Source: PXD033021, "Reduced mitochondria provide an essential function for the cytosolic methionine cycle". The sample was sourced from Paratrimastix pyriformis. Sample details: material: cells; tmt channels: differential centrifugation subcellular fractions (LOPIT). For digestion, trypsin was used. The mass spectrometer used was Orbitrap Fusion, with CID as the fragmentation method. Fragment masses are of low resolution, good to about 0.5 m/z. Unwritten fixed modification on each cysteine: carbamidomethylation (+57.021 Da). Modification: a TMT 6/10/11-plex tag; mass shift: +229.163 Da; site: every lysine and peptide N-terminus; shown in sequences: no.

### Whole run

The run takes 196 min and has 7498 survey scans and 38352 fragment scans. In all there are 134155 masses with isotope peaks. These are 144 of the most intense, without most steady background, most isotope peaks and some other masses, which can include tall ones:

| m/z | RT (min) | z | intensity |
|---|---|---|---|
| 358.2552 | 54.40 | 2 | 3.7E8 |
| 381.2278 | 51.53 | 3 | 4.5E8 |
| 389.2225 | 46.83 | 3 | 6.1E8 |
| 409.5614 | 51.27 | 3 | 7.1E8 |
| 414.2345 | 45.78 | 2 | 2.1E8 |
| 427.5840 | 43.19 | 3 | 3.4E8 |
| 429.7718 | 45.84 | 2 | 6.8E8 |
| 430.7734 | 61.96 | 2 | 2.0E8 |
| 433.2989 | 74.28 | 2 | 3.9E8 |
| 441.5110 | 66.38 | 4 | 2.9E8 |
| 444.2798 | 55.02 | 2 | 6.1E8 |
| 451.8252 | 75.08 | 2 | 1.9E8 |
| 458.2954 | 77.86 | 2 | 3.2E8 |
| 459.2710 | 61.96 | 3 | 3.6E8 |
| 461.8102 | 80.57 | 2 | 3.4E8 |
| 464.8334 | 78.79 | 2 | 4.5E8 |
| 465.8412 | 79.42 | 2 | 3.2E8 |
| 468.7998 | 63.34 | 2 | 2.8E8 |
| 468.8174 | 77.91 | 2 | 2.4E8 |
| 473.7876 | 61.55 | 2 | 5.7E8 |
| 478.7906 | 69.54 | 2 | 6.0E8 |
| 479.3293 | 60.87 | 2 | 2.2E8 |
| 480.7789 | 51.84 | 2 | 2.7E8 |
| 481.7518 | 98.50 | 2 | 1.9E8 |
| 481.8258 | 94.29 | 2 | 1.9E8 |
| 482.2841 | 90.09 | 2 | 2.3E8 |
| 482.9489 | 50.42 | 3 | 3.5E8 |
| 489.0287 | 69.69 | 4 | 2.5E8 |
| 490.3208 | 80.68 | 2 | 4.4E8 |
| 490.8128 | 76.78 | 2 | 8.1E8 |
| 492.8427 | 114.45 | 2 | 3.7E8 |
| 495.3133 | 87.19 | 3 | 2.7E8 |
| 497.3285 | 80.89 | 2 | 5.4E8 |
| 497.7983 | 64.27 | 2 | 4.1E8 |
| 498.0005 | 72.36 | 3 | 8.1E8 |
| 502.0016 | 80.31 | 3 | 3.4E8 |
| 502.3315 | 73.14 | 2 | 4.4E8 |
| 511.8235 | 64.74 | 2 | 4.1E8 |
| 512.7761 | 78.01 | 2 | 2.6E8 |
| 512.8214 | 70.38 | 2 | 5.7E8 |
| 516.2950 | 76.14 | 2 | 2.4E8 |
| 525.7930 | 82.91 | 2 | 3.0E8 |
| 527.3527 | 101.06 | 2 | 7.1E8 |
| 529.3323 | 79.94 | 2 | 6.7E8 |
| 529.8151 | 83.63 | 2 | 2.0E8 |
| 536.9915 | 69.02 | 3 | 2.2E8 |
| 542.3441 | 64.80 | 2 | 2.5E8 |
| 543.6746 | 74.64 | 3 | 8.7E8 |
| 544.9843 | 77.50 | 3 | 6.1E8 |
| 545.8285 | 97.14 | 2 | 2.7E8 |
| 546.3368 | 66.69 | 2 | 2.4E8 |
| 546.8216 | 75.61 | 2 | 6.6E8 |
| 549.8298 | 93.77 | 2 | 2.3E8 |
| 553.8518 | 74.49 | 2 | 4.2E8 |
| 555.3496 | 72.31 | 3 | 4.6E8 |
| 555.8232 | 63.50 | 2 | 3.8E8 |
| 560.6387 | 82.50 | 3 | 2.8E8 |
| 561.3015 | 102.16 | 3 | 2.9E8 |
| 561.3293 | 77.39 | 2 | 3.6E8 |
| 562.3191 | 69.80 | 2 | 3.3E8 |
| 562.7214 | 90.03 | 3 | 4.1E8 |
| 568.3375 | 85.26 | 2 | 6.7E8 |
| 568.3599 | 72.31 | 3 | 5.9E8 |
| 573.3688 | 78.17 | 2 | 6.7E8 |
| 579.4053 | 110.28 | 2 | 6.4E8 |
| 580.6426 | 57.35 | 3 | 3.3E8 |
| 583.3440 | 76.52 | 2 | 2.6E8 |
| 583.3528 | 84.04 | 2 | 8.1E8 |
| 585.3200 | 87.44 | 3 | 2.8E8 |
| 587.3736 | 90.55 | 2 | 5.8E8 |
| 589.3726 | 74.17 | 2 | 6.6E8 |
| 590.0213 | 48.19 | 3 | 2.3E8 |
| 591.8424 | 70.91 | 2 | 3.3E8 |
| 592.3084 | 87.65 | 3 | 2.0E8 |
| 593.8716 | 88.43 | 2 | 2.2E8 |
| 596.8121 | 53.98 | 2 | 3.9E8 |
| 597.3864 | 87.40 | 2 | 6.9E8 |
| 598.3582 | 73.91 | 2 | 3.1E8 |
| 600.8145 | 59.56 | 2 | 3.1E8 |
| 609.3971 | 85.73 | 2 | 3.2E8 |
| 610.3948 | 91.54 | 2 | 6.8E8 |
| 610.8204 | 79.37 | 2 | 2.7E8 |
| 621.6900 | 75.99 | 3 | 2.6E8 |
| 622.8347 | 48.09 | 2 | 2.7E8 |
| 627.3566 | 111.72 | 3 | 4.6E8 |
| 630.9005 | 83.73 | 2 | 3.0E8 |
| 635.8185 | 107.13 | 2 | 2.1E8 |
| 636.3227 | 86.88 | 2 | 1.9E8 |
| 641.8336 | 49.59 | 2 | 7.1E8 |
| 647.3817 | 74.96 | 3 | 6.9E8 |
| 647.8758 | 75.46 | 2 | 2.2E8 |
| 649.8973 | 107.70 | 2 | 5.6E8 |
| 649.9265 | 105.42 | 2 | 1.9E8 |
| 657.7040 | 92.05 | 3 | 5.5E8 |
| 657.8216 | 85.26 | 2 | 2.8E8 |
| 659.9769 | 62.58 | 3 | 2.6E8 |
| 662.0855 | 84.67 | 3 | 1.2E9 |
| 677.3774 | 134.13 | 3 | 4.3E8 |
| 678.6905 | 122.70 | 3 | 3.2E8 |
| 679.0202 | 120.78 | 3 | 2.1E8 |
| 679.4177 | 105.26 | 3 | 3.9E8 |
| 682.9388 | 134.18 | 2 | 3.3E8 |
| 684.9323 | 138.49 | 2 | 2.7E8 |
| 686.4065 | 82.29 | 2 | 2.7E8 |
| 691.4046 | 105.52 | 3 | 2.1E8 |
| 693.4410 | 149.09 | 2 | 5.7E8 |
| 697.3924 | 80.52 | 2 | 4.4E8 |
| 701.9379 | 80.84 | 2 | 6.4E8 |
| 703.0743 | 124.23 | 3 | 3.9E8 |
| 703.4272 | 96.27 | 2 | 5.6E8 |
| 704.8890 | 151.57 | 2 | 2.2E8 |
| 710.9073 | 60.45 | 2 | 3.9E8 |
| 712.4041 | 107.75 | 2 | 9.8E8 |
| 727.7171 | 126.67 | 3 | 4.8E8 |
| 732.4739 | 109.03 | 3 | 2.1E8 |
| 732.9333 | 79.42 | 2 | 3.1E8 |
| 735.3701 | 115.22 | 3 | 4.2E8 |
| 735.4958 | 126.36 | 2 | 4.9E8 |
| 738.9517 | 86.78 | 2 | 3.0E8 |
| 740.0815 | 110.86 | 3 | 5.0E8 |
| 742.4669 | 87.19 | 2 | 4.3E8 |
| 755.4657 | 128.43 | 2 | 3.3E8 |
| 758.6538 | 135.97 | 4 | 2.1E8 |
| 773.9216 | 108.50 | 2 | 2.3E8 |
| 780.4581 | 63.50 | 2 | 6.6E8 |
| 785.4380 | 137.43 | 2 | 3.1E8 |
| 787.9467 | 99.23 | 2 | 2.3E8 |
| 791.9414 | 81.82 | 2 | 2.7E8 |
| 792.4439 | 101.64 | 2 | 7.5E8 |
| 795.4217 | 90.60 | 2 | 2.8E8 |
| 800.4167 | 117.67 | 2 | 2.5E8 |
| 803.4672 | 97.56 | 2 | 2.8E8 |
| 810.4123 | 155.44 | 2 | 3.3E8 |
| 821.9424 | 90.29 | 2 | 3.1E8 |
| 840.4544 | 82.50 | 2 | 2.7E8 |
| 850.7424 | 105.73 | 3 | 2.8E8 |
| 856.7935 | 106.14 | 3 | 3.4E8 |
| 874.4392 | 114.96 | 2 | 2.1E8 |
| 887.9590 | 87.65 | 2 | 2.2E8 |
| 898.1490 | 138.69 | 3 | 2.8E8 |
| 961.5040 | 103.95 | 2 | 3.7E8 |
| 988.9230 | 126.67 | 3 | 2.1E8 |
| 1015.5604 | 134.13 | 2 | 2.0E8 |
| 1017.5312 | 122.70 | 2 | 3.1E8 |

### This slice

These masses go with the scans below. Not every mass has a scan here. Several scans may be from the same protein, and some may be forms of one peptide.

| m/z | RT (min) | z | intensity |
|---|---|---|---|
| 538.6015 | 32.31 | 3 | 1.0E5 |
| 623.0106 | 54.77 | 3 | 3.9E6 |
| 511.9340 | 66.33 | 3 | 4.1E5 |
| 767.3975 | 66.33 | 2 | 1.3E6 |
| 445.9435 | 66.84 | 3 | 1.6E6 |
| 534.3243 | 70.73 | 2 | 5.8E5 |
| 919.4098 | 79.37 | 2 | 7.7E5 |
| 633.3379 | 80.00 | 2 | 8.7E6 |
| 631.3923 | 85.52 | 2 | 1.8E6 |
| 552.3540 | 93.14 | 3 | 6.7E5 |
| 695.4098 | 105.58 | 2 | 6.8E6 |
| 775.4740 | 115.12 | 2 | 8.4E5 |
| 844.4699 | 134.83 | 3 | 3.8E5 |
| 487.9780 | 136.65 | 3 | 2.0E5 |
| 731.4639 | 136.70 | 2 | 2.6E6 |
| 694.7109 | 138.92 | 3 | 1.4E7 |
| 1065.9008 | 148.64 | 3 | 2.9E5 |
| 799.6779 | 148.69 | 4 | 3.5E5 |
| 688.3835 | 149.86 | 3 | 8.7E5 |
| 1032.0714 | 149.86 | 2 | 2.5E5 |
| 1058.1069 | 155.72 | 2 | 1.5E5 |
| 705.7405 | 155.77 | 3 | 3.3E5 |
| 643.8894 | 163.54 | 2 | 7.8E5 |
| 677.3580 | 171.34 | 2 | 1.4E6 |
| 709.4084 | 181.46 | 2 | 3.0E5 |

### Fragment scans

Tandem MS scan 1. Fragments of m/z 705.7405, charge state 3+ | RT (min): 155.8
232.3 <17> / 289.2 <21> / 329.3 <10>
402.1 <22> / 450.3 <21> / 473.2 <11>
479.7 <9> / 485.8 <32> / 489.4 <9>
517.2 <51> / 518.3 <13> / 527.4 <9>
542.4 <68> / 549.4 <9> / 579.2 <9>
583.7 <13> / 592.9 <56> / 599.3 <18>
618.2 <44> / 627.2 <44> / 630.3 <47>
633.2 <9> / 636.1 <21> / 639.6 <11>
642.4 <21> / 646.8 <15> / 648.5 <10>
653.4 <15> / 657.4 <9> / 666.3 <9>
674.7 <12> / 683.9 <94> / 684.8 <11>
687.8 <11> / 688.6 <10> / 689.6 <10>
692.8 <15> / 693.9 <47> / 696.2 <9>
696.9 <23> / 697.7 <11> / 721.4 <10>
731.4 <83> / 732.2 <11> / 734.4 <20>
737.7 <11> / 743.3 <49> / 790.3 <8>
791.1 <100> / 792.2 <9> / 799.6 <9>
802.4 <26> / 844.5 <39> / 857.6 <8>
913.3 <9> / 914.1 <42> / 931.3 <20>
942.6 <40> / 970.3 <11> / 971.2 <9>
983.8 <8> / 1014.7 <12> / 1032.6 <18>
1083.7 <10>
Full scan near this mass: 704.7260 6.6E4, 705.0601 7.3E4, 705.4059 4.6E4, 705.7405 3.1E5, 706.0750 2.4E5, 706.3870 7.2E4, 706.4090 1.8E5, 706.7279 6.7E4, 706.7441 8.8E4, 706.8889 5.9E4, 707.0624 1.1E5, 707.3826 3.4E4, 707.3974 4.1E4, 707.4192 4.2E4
Peptide: VTVICPALTSLTIDLGGR
Est. probability: 99%
From: Uncharacterized protein (PAPYR_10252, A0ABQ8UDJ5)
Assigned peaks: 289.2 y3+; 402.1 y4+; 485.8 b7++; 517.2 y5+; 518.3 y5+ isotope; 542.4 b8++; 592.9 b9++; 627.2 b10-H2O++; 630.3 y6+; 642.4 b4+; 657.4 y13++; 683.9 b11-H2O++; 692.8 b11++; 731.4 y7+; 732.2 y7+ isotope; 734.4 b12-H2O++; 737.7 y14++; 743.3 b12++; 791.1 b13-H2O++; 802.4 b5+; 844.5 y8+; 857.6 b14++; 914.1 b15++; 942.6 b16++; 1032.6 y10+; 1083.7 b8+

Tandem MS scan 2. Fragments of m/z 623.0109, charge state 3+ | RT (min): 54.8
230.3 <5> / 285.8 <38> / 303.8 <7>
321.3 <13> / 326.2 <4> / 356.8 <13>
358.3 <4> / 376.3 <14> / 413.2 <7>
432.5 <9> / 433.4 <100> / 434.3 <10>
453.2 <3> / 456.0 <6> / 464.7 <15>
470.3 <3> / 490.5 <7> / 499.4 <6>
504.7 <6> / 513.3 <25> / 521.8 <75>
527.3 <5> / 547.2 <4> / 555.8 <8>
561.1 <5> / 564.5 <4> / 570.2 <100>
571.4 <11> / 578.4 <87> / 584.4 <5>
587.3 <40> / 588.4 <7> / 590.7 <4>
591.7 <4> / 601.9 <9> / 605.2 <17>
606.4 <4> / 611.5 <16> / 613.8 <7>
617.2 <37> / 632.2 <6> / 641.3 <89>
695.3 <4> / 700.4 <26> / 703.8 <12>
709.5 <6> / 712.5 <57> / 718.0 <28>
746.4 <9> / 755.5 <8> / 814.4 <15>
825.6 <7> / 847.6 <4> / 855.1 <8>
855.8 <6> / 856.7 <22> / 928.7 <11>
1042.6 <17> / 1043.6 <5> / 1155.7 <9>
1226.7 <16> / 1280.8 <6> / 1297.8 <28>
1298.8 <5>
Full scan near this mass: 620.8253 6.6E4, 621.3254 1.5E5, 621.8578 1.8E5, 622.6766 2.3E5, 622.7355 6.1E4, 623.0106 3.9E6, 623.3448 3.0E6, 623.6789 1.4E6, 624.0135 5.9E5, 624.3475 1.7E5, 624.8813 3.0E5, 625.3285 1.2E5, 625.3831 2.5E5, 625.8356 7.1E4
Peptide: QNDINNNLAAHGK
Est. probability: 99%
From: Vacuolar protein sorting-associated protein 16 (PAPYR_4379, A0ABQ8UMW3)
Assigned peaks: 285.8 y3++; 321.3 y4++; 356.8 y5++; 376.3 y1+; 413.2 y6++; 433.4 y2+; 434.3 y2+ isotope; 456.0 b6-H2O++; 464.7 b6++; 470.3 y7++; 521.8 b7++; 527.3 y8++; 570.2 y3+; 578.4 b8++; 584.4 y9++; 587.3 b3+; 588.4 b3+ isotope; 613.8 b9++; 617.2 precursor-H2O+++; 641.3 y4+ or y10++; 700.4 b4+; 712.5 y5+; 718.0 b11++; 746.4 b12++ or y12-H2O++; 755.5 y12++; 814.4 b5+; 825.6 y6+; 928.7 b6+; 1042.6 b7+; 1043.6 b7+ isotope; 1155.7 b8+; 1226.7 b9+; 1280.8 y10+; 1297.8 b10+; 1298.8 b10+ isotope

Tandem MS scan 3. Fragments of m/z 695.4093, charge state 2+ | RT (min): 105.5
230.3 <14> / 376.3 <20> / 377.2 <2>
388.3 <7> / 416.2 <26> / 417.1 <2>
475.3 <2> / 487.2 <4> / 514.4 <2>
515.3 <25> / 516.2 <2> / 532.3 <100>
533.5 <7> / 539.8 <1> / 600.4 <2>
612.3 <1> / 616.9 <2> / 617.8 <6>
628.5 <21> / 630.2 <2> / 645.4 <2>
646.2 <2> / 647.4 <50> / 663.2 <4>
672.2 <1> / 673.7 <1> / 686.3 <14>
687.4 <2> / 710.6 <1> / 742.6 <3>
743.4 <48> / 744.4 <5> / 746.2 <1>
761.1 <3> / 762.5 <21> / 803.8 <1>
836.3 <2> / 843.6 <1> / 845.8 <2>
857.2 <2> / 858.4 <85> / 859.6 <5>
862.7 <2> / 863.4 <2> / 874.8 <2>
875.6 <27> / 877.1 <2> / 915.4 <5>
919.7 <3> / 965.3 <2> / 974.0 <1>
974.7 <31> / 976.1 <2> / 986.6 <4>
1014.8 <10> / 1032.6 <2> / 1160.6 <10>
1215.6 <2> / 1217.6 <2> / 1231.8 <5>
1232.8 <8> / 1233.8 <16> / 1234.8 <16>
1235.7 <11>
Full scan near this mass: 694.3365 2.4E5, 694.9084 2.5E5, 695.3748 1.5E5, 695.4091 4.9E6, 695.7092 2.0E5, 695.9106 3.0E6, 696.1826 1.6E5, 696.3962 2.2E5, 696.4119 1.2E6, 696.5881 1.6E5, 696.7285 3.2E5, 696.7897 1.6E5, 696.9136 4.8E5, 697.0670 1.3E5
Peptide: WVIDDGVK
Est. probability: 99%
From: Serine hydroxymethyltransferase (PAPYR_5925, A0ABQ8UKY6)
Assigned peaks: 376.3 y1+; 377.2 y1+ isotope; 388.3 a1+; 416.2 b1+; 417.1 b1+ isotope; 475.3 y2+; 487.2 a2+; 515.3 b2+; 516.2 b2+ isotope; 532.3 y3+; 533.5 y3+ isotope; 600.4 a3+; 628.5 b3+; 647.4 y4+; 686.3 precursor-H2O++; 743.4 b4+; 762.5 y5+; 858.4 b5+; 859.6 b5+ isotope; 875.6 y6+; 915.4 b6+; 974.7 y7+; 986.6 a7+; 1014.8 b7+

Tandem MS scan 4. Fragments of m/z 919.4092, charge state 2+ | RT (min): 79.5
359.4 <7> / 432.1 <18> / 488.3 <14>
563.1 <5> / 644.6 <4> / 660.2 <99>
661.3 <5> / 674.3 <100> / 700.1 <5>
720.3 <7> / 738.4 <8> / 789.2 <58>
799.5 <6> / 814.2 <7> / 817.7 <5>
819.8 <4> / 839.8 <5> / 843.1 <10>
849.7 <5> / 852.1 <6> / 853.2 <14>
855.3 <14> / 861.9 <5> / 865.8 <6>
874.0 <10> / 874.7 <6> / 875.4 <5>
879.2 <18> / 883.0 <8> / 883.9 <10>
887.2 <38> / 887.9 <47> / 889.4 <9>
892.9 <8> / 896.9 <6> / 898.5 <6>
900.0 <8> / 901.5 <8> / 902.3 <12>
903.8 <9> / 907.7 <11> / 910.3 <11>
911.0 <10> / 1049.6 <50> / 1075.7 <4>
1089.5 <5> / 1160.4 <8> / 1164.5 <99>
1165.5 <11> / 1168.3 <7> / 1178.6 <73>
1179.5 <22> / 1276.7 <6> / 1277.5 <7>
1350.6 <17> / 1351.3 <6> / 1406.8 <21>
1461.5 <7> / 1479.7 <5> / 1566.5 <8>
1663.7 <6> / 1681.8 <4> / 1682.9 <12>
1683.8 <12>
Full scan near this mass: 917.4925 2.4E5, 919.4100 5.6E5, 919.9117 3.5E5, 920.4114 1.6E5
Peptide: EEGDEPYDLECPR
Est. probability: 99%
From: Uncharacterized protein (PAPYR_10252, A0ABQ8UDJ5)
Assigned peaks: 359.4 b1+; 432.1 y3+; 488.3 b2+; 660.2 b4+; 661.3 b4+ isotope; 674.3 y5+; 789.2 y6+ or b5+; 910.3 precursor-H2O++; 1049.6 y8+; 1160.4 y9-H2O+; 1164.5 b8+; 1165.5 b8+ isotope; 1178.6 y9+; 1179.5 y9+ isotope; 1277.5 b9+; 1350.6 y11+; 1406.8 b10+; 1461.5 y12-H2O+; 1479.7 y12+; 1566.5 b11+; 1663.7 b12+

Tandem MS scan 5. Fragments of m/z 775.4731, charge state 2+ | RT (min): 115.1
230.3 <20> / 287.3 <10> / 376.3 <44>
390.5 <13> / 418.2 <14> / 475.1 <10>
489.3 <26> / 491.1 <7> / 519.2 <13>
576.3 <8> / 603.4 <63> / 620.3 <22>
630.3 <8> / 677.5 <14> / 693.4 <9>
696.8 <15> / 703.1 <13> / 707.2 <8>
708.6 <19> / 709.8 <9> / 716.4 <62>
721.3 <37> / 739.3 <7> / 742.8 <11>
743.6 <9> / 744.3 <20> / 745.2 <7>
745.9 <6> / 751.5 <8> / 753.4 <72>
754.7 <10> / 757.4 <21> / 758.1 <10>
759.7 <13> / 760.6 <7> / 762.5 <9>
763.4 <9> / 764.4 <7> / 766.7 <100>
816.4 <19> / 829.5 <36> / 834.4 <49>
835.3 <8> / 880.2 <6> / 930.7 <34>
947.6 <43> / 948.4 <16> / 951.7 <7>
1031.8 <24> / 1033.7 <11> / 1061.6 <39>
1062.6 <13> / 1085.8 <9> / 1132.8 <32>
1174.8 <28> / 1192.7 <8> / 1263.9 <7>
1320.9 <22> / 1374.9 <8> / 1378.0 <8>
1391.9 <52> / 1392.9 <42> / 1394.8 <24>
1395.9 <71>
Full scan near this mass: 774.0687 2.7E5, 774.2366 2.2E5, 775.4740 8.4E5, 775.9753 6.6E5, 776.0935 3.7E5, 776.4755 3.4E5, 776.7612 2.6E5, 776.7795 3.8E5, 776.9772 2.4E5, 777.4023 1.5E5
Peptide: GMTTTLLNLK
Est. probability: 99%
From: GPR1/FUN34/yaaH family protein (PAPYR_6476, A0ABQ8UF80)
Assigned peaks: 287.3 b1+; 376.3 y1+; 418.2 b2+; 489.3 y2+; 491.1 a3+; 519.2 b3+; 603.4 y3+; 620.3 b4+; 693.4 a5+; 716.4 y4+; 721.3 b5+; 766.7 precursor-H2O++; 816.4 b6-H2O+; 829.5 y5+; 834.4 b6+; 835.3 b6+ isotope; 930.7 y6+; 947.6 b7+; 1031.8 y7+; 1061.6 b8+; 1062.6 b8+ isotope; 1132.8 y8+; 1174.8 b9+; 1263.9 y9+

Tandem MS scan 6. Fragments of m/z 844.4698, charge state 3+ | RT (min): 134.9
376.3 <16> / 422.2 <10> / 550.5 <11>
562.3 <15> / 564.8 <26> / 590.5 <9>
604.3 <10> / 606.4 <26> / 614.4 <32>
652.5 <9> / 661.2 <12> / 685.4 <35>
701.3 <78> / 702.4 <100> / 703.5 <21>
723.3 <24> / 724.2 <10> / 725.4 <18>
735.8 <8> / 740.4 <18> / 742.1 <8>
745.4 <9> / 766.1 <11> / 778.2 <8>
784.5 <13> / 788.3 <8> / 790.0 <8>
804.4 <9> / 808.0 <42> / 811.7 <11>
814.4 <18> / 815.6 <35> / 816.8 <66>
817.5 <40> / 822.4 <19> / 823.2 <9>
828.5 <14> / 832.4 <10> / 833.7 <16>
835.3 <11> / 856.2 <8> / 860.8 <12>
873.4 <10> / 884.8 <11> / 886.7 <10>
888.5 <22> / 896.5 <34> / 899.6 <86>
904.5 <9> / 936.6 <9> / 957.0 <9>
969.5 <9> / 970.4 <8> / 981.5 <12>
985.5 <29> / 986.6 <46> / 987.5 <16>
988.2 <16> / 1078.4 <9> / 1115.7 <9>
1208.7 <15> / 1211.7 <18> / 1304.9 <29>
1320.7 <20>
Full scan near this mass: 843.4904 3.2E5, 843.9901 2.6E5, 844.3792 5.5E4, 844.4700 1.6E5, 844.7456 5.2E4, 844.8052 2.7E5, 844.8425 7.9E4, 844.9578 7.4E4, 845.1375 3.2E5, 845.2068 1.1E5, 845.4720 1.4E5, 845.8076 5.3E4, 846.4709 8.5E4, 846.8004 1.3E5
Peptide: QDLAGGGAPPGGLPLIYYDAK
Est. probability: 90%
From: Synaptojanin (PAPYR_8333, A0ABQ8UAV4)
Assigned peaks: 376.3 y1+; 562.3 y3+; 604.3 b12++; 606.4 y8++; 661.2 b13++; 725.4 y4+; 766.1 b15++; 808.0 y13-H2O++; 816.8 y13++; 822.4 b16++; 828.5 b7+; 888.5 y5+; 899.6 b8+; 985.5 b18++; 1211.7 y8+; 1320.7 b13+

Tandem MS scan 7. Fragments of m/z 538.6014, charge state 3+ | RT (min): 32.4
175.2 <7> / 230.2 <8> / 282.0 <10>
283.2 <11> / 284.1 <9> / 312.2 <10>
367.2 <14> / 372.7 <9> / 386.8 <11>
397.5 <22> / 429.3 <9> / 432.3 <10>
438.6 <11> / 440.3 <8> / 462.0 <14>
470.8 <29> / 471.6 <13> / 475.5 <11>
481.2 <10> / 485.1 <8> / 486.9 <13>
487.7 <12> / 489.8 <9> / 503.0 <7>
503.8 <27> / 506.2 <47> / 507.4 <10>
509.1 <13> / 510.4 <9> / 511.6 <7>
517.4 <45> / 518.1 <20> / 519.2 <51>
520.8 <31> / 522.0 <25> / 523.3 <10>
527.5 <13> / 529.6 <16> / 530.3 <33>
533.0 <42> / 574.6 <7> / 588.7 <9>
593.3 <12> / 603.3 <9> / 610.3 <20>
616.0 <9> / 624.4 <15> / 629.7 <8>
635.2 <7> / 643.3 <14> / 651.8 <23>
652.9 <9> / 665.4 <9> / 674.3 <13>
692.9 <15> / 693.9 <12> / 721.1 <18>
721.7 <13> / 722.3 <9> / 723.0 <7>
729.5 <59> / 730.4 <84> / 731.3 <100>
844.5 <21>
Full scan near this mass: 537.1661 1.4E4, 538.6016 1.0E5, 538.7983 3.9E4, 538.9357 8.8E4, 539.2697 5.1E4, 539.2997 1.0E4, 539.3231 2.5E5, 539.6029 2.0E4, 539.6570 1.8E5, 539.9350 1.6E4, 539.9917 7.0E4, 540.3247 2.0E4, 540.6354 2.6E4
Peptide: none found

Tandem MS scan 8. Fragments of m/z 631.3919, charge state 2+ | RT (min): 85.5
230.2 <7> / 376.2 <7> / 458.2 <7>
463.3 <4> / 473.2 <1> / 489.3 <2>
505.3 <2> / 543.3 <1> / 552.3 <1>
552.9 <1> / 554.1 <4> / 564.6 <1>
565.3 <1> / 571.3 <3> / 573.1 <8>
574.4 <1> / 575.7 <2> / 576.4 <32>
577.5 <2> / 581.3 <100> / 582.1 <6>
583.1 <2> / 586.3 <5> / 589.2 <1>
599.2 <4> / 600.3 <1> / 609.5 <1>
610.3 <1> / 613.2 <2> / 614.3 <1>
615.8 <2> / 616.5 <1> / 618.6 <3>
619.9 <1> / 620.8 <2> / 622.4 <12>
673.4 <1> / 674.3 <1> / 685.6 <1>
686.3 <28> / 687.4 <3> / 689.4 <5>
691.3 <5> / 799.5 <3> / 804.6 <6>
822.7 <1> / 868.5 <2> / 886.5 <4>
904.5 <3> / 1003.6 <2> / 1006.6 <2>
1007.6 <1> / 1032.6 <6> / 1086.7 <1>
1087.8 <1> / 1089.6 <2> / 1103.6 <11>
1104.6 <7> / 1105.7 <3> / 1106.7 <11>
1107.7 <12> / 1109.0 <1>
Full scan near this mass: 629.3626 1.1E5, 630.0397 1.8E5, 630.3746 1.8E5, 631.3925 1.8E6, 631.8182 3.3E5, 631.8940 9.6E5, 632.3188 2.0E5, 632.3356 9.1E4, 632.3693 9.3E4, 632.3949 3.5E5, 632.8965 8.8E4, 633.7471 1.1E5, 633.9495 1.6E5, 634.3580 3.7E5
Peptide: EVDILSK
Est. probability: 95%
From: Serine/threonine-protein kinase mph1 (PAPYR_6888, A0ABQ8UEB5)
Assigned peaks: 376.2 y1+; 458.2 b2+; 463.3 y2+; 576.4 y3+; 577.5 y3+ isotope; 622.4 precursor-H2O++; 686.3 b4+; 687.4 b4+ isotope; 689.4 y4+; 799.5 b5+; 804.6 y5+

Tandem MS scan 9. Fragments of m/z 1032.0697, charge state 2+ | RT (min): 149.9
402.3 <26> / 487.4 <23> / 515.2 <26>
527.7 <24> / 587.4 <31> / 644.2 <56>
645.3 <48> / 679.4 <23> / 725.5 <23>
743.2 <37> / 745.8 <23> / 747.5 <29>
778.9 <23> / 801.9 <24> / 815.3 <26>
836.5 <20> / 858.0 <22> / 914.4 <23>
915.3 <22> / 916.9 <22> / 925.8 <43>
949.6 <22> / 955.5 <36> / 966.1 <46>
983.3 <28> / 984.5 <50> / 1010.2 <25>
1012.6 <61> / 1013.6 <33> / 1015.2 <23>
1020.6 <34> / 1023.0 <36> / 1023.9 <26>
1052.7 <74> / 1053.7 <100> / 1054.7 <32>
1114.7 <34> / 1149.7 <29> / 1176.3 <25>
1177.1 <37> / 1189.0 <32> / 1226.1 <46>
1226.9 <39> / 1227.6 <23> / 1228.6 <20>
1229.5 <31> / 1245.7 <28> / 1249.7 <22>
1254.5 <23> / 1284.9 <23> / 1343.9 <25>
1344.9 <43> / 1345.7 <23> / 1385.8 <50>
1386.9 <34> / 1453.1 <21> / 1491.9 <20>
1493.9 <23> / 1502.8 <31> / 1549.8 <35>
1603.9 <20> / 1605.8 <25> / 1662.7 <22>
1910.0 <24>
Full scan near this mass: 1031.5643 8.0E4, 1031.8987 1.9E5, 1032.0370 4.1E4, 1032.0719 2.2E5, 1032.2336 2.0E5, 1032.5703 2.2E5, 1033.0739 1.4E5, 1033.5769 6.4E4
Peptide: TALYTGLAEVLNENLGR
Est. probability: 99%
From: GPR1/FUN34/yaaH family protein (PAPYR_6476, A0ABQ8UF80)
Assigned peaks: 402.3 b2+; 487.4 a3+; 515.2 b3+; 815.3 y7+; 836.5 b6+; 858.0 y16-H2O++; 914.4 y8+; 949.6 b7+; 1020.6 b8+; 1023.0 precursor-H2O++; 1114.7 y10+; 1149.7 b9+; 1227.6 y11+; 1228.6 y11+ isotope; 1284.9 y12+; 1343.9 b11-H2O+; 1385.8 y13+; 1386.9 y13+ isotope

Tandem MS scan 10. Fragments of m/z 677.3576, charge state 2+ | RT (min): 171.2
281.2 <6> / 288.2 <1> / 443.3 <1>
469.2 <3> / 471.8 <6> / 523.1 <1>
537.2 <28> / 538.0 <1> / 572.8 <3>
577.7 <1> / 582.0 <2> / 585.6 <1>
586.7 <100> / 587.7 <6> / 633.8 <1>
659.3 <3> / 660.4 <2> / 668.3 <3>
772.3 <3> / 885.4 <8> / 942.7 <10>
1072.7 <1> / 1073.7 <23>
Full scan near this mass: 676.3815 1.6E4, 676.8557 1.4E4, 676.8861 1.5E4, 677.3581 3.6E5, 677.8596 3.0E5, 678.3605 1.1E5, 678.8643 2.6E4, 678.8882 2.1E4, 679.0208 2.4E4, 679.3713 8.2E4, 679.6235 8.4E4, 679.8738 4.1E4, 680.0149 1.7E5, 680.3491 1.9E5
Peptide: unassigned

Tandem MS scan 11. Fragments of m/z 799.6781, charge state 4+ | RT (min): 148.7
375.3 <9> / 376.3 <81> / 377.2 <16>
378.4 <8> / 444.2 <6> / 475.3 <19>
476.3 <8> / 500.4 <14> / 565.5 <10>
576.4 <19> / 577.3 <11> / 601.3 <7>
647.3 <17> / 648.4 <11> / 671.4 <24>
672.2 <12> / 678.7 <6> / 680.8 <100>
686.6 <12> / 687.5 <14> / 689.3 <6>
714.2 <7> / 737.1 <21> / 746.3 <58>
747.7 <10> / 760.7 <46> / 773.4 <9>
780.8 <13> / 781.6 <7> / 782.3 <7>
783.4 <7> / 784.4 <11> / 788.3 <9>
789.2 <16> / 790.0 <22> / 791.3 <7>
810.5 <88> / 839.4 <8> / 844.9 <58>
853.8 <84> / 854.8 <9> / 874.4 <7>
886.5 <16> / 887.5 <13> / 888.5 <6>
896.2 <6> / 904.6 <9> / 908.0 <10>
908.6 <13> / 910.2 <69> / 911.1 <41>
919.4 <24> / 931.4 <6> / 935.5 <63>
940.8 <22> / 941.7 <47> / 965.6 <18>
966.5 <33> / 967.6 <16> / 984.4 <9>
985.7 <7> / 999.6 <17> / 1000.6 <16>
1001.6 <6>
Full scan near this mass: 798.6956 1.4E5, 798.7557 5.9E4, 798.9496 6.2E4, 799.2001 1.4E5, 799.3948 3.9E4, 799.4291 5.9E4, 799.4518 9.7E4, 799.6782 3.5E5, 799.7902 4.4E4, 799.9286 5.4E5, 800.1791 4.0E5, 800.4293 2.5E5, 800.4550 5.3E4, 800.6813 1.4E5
Peptide: ATQATALIEEDFVSMPTDSAQIATVK
Est. probability: 99%
From: Nucleolus protein (PAPYR_3967, A0ABQ8UM72)
Assigned peaks: 376.3 y1+; 377.2 y1+ isotope; 475.3 y2+; 576.4 y3+; 601.3 b4+; 647.3 y4+; 760.7 y5+; 773.4 b6+; 853.8 b14++; 886.5 b7+; 910.2 b15-H2O++; 999.6 b8+

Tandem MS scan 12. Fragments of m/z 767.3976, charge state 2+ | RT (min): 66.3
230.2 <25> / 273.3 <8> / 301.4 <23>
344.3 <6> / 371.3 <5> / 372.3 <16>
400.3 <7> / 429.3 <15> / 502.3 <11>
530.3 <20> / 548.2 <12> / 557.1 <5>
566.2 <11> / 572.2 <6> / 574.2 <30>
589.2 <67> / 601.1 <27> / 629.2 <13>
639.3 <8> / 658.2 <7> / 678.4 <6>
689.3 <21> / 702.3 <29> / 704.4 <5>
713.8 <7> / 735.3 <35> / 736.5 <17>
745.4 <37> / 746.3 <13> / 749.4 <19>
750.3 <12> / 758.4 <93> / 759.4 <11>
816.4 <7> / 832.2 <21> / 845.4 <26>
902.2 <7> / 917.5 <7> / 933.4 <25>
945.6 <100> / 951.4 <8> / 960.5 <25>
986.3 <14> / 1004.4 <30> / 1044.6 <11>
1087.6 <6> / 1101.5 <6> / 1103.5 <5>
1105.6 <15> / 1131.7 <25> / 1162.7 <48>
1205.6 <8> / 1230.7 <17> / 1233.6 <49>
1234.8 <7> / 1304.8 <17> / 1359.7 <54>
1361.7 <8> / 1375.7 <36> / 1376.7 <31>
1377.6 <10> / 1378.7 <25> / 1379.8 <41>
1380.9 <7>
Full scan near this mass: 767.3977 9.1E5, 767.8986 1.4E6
Peptide: AAGTATGGEWVER
Est. probability: 99%
From: GPR1/FUN34/yaaH family protein (PAPYR_6476, A0ABQ8UF80)
Assigned peaks: 273.3 a1+; 301.4 b1+; 344.3 a2+; 372.3 b2+; 429.3 b3+; 502.3 a4+; 530.3 b4+; 572.2 y4-NH3+; 589.2 y4+; 702.3 b6+; 758.4 precursor-H2O++; 816.4 b8+; 832.2 y7+; 917.5 a9+; 933.4 y8+; 945.6 b9+; 1004.4 y9+; 1087.6 y10-H2O+; 1103.5 a10+; 1105.6 y10+; 1131.7 b10+; 1162.7 y11+; 1230.7 b11+; 1233.6 y12+; 1234.8 y12+ isotope; 1359.7 b12+

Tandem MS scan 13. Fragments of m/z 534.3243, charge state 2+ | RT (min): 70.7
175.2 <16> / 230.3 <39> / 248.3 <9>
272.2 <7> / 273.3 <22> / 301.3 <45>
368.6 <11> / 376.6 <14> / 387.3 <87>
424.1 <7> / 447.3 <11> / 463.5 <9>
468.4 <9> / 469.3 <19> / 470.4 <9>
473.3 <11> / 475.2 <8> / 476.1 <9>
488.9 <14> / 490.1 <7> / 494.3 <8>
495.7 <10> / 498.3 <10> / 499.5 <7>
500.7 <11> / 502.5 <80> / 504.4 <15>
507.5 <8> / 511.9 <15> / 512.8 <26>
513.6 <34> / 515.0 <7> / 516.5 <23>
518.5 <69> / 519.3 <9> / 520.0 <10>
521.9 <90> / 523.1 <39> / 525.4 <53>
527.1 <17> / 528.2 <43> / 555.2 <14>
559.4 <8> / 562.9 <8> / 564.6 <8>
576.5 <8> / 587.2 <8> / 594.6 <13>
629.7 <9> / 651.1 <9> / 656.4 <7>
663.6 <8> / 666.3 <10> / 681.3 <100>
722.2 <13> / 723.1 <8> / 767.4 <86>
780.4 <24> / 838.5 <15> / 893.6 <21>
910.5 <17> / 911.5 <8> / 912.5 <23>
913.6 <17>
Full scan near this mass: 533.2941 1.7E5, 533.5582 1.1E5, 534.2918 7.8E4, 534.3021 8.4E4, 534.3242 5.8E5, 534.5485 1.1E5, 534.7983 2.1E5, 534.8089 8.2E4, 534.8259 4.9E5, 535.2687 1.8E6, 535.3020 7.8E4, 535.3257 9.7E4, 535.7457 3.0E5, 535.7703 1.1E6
Peptide: APAPDVLR
Est. probability: 75%
Other possibilities: something unlisted (25%)
From: Uncharacterized protein (PAPYR_10252, A0ABQ8UDJ5), if the peptide is right
Assigned peaks: 175.2 y1+; 273.3 a1+; 301.3 b1+; 387.3 y3+; 469.3 b3+; 502.5 y4+; 525.4 precursor-H2O++; 681.3 b5+; 767.4 y7+; 780.4 b6+; 893.6 b7+

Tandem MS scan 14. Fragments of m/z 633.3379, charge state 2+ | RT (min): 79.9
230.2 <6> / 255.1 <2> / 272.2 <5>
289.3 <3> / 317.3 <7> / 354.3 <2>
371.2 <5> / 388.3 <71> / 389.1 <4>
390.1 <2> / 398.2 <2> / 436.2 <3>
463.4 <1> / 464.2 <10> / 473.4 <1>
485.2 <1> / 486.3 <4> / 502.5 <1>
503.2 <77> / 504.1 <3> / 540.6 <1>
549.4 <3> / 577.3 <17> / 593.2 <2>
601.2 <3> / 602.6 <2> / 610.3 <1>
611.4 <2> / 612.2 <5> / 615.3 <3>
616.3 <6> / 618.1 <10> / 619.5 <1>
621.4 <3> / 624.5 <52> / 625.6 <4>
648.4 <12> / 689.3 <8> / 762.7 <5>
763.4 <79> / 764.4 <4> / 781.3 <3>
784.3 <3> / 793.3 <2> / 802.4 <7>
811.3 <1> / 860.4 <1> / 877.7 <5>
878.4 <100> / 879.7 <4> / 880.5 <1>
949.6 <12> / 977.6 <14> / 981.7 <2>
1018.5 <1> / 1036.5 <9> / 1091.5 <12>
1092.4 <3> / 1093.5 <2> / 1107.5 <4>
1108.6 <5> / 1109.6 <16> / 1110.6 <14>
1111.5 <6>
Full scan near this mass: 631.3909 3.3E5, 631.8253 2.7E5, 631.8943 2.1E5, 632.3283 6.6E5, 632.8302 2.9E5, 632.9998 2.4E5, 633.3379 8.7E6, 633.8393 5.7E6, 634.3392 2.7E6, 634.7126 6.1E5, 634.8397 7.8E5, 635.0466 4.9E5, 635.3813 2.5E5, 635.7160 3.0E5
Peptide: SFLADDVNR
Est. probability: 99%
From: Serine hydroxymethyltransferase (PAPYR_5925, A0ABQ8UKY6)
Assigned peaks: 272.2 y2-NH3+; 317.3 b1+; 371.2 y3-NH3+; 388.3 y3+; 389.1 y3+ isotope; 436.2 a2+; 464.2 b2+; 485.2 y4-H2O+; 486.3 y4-NH3+; 503.2 y4+; 504.1 y4+ isotope; 549.4 a3+; 577.3 b3+; 601.2 y5-NH3+; 618.1 y5+; 624.5 precursor-H2O++; 648.4 b4+; 689.3 y6+; 763.4 b5+; 764.4 b5+ isotope; 784.3 y7-H2O+; 802.4 y7+; 878.4 b6+; 949.6 y8+; 977.6 b7+; 1091.5 b8+; 1092.4 b8+ isotope

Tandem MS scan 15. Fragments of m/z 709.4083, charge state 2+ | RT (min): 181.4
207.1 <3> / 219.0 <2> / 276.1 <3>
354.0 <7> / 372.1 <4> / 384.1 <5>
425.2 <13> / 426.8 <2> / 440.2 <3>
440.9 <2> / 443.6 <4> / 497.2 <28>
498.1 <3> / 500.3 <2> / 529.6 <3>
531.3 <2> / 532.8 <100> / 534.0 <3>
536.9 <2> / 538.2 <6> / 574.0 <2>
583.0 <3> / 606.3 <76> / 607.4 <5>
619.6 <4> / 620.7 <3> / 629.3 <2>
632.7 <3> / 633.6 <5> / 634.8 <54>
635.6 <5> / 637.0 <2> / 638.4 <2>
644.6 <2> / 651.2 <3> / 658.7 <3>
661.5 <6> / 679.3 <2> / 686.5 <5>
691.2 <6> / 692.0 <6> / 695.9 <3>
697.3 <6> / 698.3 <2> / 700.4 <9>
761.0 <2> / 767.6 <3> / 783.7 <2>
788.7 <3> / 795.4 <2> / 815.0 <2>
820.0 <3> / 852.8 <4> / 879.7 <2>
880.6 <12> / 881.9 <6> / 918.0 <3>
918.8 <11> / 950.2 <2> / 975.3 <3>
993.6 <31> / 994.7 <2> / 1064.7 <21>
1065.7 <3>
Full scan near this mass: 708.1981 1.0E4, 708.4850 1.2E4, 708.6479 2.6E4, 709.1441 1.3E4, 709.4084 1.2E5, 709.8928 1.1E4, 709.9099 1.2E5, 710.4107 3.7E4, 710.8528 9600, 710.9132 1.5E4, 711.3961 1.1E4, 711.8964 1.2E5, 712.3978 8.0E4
Peptide: AAAGPLGLIAFGM
Est. probability: 99%
From: GPR1/FUN34/yaaH family protein (PAPYR_6476, A0ABQ8UF80)
Assigned peaks: 207.1 y2+; 425.2 y4+; 500.3 b4+; 538.2 y5+; 700.4 precursor-H2O++; 767.6 b7+; 880.6 b8+; 918.8 y9+; 993.6 b9+; 994.7 b9+ isotope; 1064.7 b10+; 1065.7 b10+ isotope

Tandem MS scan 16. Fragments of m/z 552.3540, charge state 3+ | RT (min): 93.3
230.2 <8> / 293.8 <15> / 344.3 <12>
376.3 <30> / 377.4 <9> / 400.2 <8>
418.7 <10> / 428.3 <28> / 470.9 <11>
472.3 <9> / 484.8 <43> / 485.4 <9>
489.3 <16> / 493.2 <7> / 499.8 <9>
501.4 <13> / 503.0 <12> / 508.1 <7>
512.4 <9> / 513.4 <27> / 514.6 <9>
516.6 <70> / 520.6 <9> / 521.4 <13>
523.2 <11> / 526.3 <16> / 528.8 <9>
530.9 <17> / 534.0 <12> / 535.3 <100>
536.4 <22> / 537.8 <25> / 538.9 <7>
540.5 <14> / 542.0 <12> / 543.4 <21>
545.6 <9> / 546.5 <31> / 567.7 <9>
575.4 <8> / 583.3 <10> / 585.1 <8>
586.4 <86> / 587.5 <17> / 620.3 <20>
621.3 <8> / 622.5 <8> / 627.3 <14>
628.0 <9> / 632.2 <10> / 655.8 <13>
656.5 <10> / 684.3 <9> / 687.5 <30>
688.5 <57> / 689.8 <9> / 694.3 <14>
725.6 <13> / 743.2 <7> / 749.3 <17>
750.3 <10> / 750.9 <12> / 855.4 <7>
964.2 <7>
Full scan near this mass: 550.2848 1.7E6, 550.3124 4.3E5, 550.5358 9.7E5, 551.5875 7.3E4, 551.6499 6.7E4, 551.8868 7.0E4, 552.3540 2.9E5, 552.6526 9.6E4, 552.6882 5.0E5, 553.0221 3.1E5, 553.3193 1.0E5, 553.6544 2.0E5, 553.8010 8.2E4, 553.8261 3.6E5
Peptide: RPGMLAITPLK
Est. probability: 85%
Other possibilities: something unlisted (15%)
From: Hydrocephalus-inducing protein (PAPYR_1598, A0ABQ8UWF2)
Assigned peaks: 376.3 y1+; 377.4 y1+ isotope; 428.3 b6++; 472.3 y2-NH3+; 484.8 b7++; 489.3 y2+; 493.2 y7++; 512.4 a3+; 535.3 b8++; 540.5 b3+; 546.5 precursor-H2O+++; 586.4 y3+; 587.5 y3+ isotope; 687.5 y4+; 855.4 b6+

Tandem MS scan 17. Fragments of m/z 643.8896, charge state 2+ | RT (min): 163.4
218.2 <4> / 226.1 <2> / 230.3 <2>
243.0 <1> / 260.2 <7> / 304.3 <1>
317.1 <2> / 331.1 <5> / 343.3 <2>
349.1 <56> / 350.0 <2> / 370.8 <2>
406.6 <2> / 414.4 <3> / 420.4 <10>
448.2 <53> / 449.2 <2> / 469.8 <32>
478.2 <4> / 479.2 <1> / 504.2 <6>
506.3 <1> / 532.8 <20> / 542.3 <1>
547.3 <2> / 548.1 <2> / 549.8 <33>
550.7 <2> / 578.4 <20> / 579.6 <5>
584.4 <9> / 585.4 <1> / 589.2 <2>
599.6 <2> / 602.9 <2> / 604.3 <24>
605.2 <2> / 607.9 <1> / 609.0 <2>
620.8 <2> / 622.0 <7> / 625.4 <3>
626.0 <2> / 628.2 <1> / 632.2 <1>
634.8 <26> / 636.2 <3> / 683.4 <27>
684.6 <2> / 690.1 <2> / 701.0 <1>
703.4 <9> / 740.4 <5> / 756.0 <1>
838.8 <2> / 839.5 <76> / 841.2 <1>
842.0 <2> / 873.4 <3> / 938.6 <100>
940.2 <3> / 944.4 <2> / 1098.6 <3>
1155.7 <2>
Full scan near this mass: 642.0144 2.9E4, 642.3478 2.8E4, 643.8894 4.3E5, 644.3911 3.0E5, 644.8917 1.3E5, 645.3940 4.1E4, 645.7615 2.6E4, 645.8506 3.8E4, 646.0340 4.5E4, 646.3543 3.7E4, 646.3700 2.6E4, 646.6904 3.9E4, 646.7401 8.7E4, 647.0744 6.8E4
Peptide: IAGLVGVVCGL
Est. probability: 99%
From: GPR1/FUN34/yaaH family protein (PAPYR_6476, A0ABQ8UF80)
Assigned peaks: 331.1 y3-H2O+; 343.3 b1+; 349.1 y3+; 414.4 b2+; 448.2 y4+; 449.2 y4+ isotope; 547.3 y5+; 584.4 b4+; 585.4 b4+ isotope; 604.3 y6+; 605.2 y6+ isotope; 634.8 precursor-H2O++; 683.4 b5+; 684.6 b5+ isotope; 703.4 y7+; 740.4 b6+; 839.5 b7+; 873.4 y9+; 938.6 b8+; 944.4 y10+; 1098.6 b9+

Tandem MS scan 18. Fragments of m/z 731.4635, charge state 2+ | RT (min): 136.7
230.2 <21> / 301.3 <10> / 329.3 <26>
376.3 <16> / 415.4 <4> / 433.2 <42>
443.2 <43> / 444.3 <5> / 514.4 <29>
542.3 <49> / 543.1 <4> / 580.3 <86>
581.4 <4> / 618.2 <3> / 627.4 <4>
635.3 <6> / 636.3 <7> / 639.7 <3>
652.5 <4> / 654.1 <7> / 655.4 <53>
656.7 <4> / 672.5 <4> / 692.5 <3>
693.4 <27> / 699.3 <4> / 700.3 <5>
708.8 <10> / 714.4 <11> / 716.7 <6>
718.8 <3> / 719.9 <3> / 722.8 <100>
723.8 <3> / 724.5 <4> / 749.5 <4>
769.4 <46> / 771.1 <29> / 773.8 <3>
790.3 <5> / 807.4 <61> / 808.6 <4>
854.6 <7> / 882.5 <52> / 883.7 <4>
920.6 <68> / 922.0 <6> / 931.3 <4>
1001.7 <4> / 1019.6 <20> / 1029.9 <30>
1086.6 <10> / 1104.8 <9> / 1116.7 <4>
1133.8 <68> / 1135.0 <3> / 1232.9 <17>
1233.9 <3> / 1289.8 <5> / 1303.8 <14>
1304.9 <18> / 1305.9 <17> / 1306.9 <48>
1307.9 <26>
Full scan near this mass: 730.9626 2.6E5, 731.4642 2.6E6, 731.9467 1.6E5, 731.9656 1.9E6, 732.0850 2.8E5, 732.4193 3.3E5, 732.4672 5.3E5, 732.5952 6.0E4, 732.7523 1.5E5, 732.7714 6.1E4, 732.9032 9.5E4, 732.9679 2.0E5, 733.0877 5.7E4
Peptide: VNVLNIFGK
Est. probability: 99%
From: Vacuolar protein sorting-associated protein 16 (PAPYR_4379, A0ABQ8UMW3)
Assigned peaks: 301.3 a1+; 329.3 b1+; 376.3 y1+; 433.2 y2+; 443.2 b2+; 444.3 b2+ isotope; 514.4 a3+; 542.3 b3+; 543.1 b3+ isotope; 580.3 y3+; 581.4 y3+ isotope; 627.4 a4+; 655.4 b4+; 693.4 y4+; 722.8 precursor-H2O++; 769.4 b5+; 807.4 y5+; 808.6 y5+ isotope; 854.6 a6+; 882.5 b6+; 920.6 y6+; 1019.6 y7+; 1086.6 b8+; 1116.7 y8-NH3+; 1133.8 y8+

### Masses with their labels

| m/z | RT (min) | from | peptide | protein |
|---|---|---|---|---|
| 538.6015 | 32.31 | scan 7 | unknown | - |
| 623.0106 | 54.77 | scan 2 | QNDINNNLAAHGK | Vacuolar protein sorting-associated protein 16 (A0ABQ8UMW3) |
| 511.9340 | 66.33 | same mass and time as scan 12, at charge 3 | AAGTATGGEWVER | GPR1/FUN34/yaaH family protein (A0ABQ8UF80) |
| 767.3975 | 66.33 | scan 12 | AAGTATGGEWVER | GPR1/FUN34/yaaH family protein (A0ABQ8UF80) |
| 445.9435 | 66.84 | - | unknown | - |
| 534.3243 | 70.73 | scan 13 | APAPDVLR (uncertain) | Uncharacterized protein (A0ABQ8UDJ5), if the peptide is right |
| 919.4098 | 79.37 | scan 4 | EEGDEPYDLECPR | Uncharacterized protein (A0ABQ8UDJ5) |
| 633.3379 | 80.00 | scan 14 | SFLADDVNR | Serine hydroxymethyltransferase (A0ABQ8UKY6) |
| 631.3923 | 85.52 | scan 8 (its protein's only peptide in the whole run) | EVDILSK | Serine/threonine-protein kinase mph1 (A0ABQ8UEB5) (rests on one peptide) |
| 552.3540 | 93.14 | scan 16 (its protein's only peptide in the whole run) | RPGMLAITPLK | Hydrocephalus-inducing protein (A0ABQ8UWF2) (rests on one peptide) |
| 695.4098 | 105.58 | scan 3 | WVIDDGVK | Serine hydroxymethyltransferase (A0ABQ8UKY6) |
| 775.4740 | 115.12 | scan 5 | GMTTTLLNLK | GPR1/FUN34/yaaH family protein (A0ABQ8UF80) |
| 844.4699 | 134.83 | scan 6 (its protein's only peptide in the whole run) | QDLAGGGAPPGGLPLIYYDAK | Synaptojanin (A0ABQ8UAV4) (rests on one peptide) |
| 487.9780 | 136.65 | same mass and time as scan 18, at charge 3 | VNVLNIFGK | Vacuolar protein sorting-associated protein 16 (A0ABQ8UMW3) |
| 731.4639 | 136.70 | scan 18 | VNVLNIFGK | Vacuolar protein sorting-associated protein 16 (A0ABQ8UMW3) |
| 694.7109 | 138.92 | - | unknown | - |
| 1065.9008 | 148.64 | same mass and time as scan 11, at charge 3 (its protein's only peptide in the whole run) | ATQATALIEEDFVSMPTDSAQIATVK | Nucleolus protein (A0ABQ8UM72) (rests on one peptide) |
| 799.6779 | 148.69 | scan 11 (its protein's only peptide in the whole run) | ATQATALIEEDFVSMPTDSAQIATVK | Nucleolus protein (A0ABQ8UM72) (rests on one peptide) |
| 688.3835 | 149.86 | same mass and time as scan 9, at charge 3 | TALYTGLAEVLNENLGR | GPR1/FUN34/yaaH family protein (A0ABQ8UF80) |
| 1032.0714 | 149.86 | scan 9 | TALYTGLAEVLNENLGR | GPR1/FUN34/yaaH family protein (A0ABQ8UF80) |
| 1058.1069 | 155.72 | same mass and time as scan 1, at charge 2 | VTVICPALTSLTIDLGGR | Uncharacterized protein (A0ABQ8UDJ5) |
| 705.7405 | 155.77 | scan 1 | VTVICPALTSLTIDLGGR | Uncharacterized protein (A0ABQ8UDJ5) |
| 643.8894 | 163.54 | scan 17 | IAGLVGVVCGL | GPR1/FUN34/yaaH family protein (A0ABQ8UF80) |
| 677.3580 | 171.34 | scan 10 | unknown | - |
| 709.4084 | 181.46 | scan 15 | AAAGPLGLIAFGM | GPR1/FUN34/yaaH family protein (A0ABQ8UF80) |

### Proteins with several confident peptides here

- Scans 1 and 4: 2 peptides of Uncharacterized protein (PAPYR_10252, A0ABQ8UDJ5). These scans cover residues 504-516 and 670-687 of its 850 residues. Scan 13 may belong here too.
- Scans 2 and 18: 2 peptides of Vacuolar protein sorting-associated protein 16 (PAPYR_4379, A0ABQ8UMW3). These scans cover residues 106-114 and 758-770 of its 873 residues.
- Scans 3 and 14: 2 peptides of Serine hydroxymethyltransferase (PAPYR_5925, A0ABQ8UKY6). These scans cover residues 325-333 and 495-502 of its 539 residues.
- Scans 5, 9, 12, 15 and 17: 5 peptides of GPR1/FUN34/yaaH family protein (PAPYR_6476, A0ABQ8UF80). These scans cover residues 11-31 and 149-189 of its 274 residues.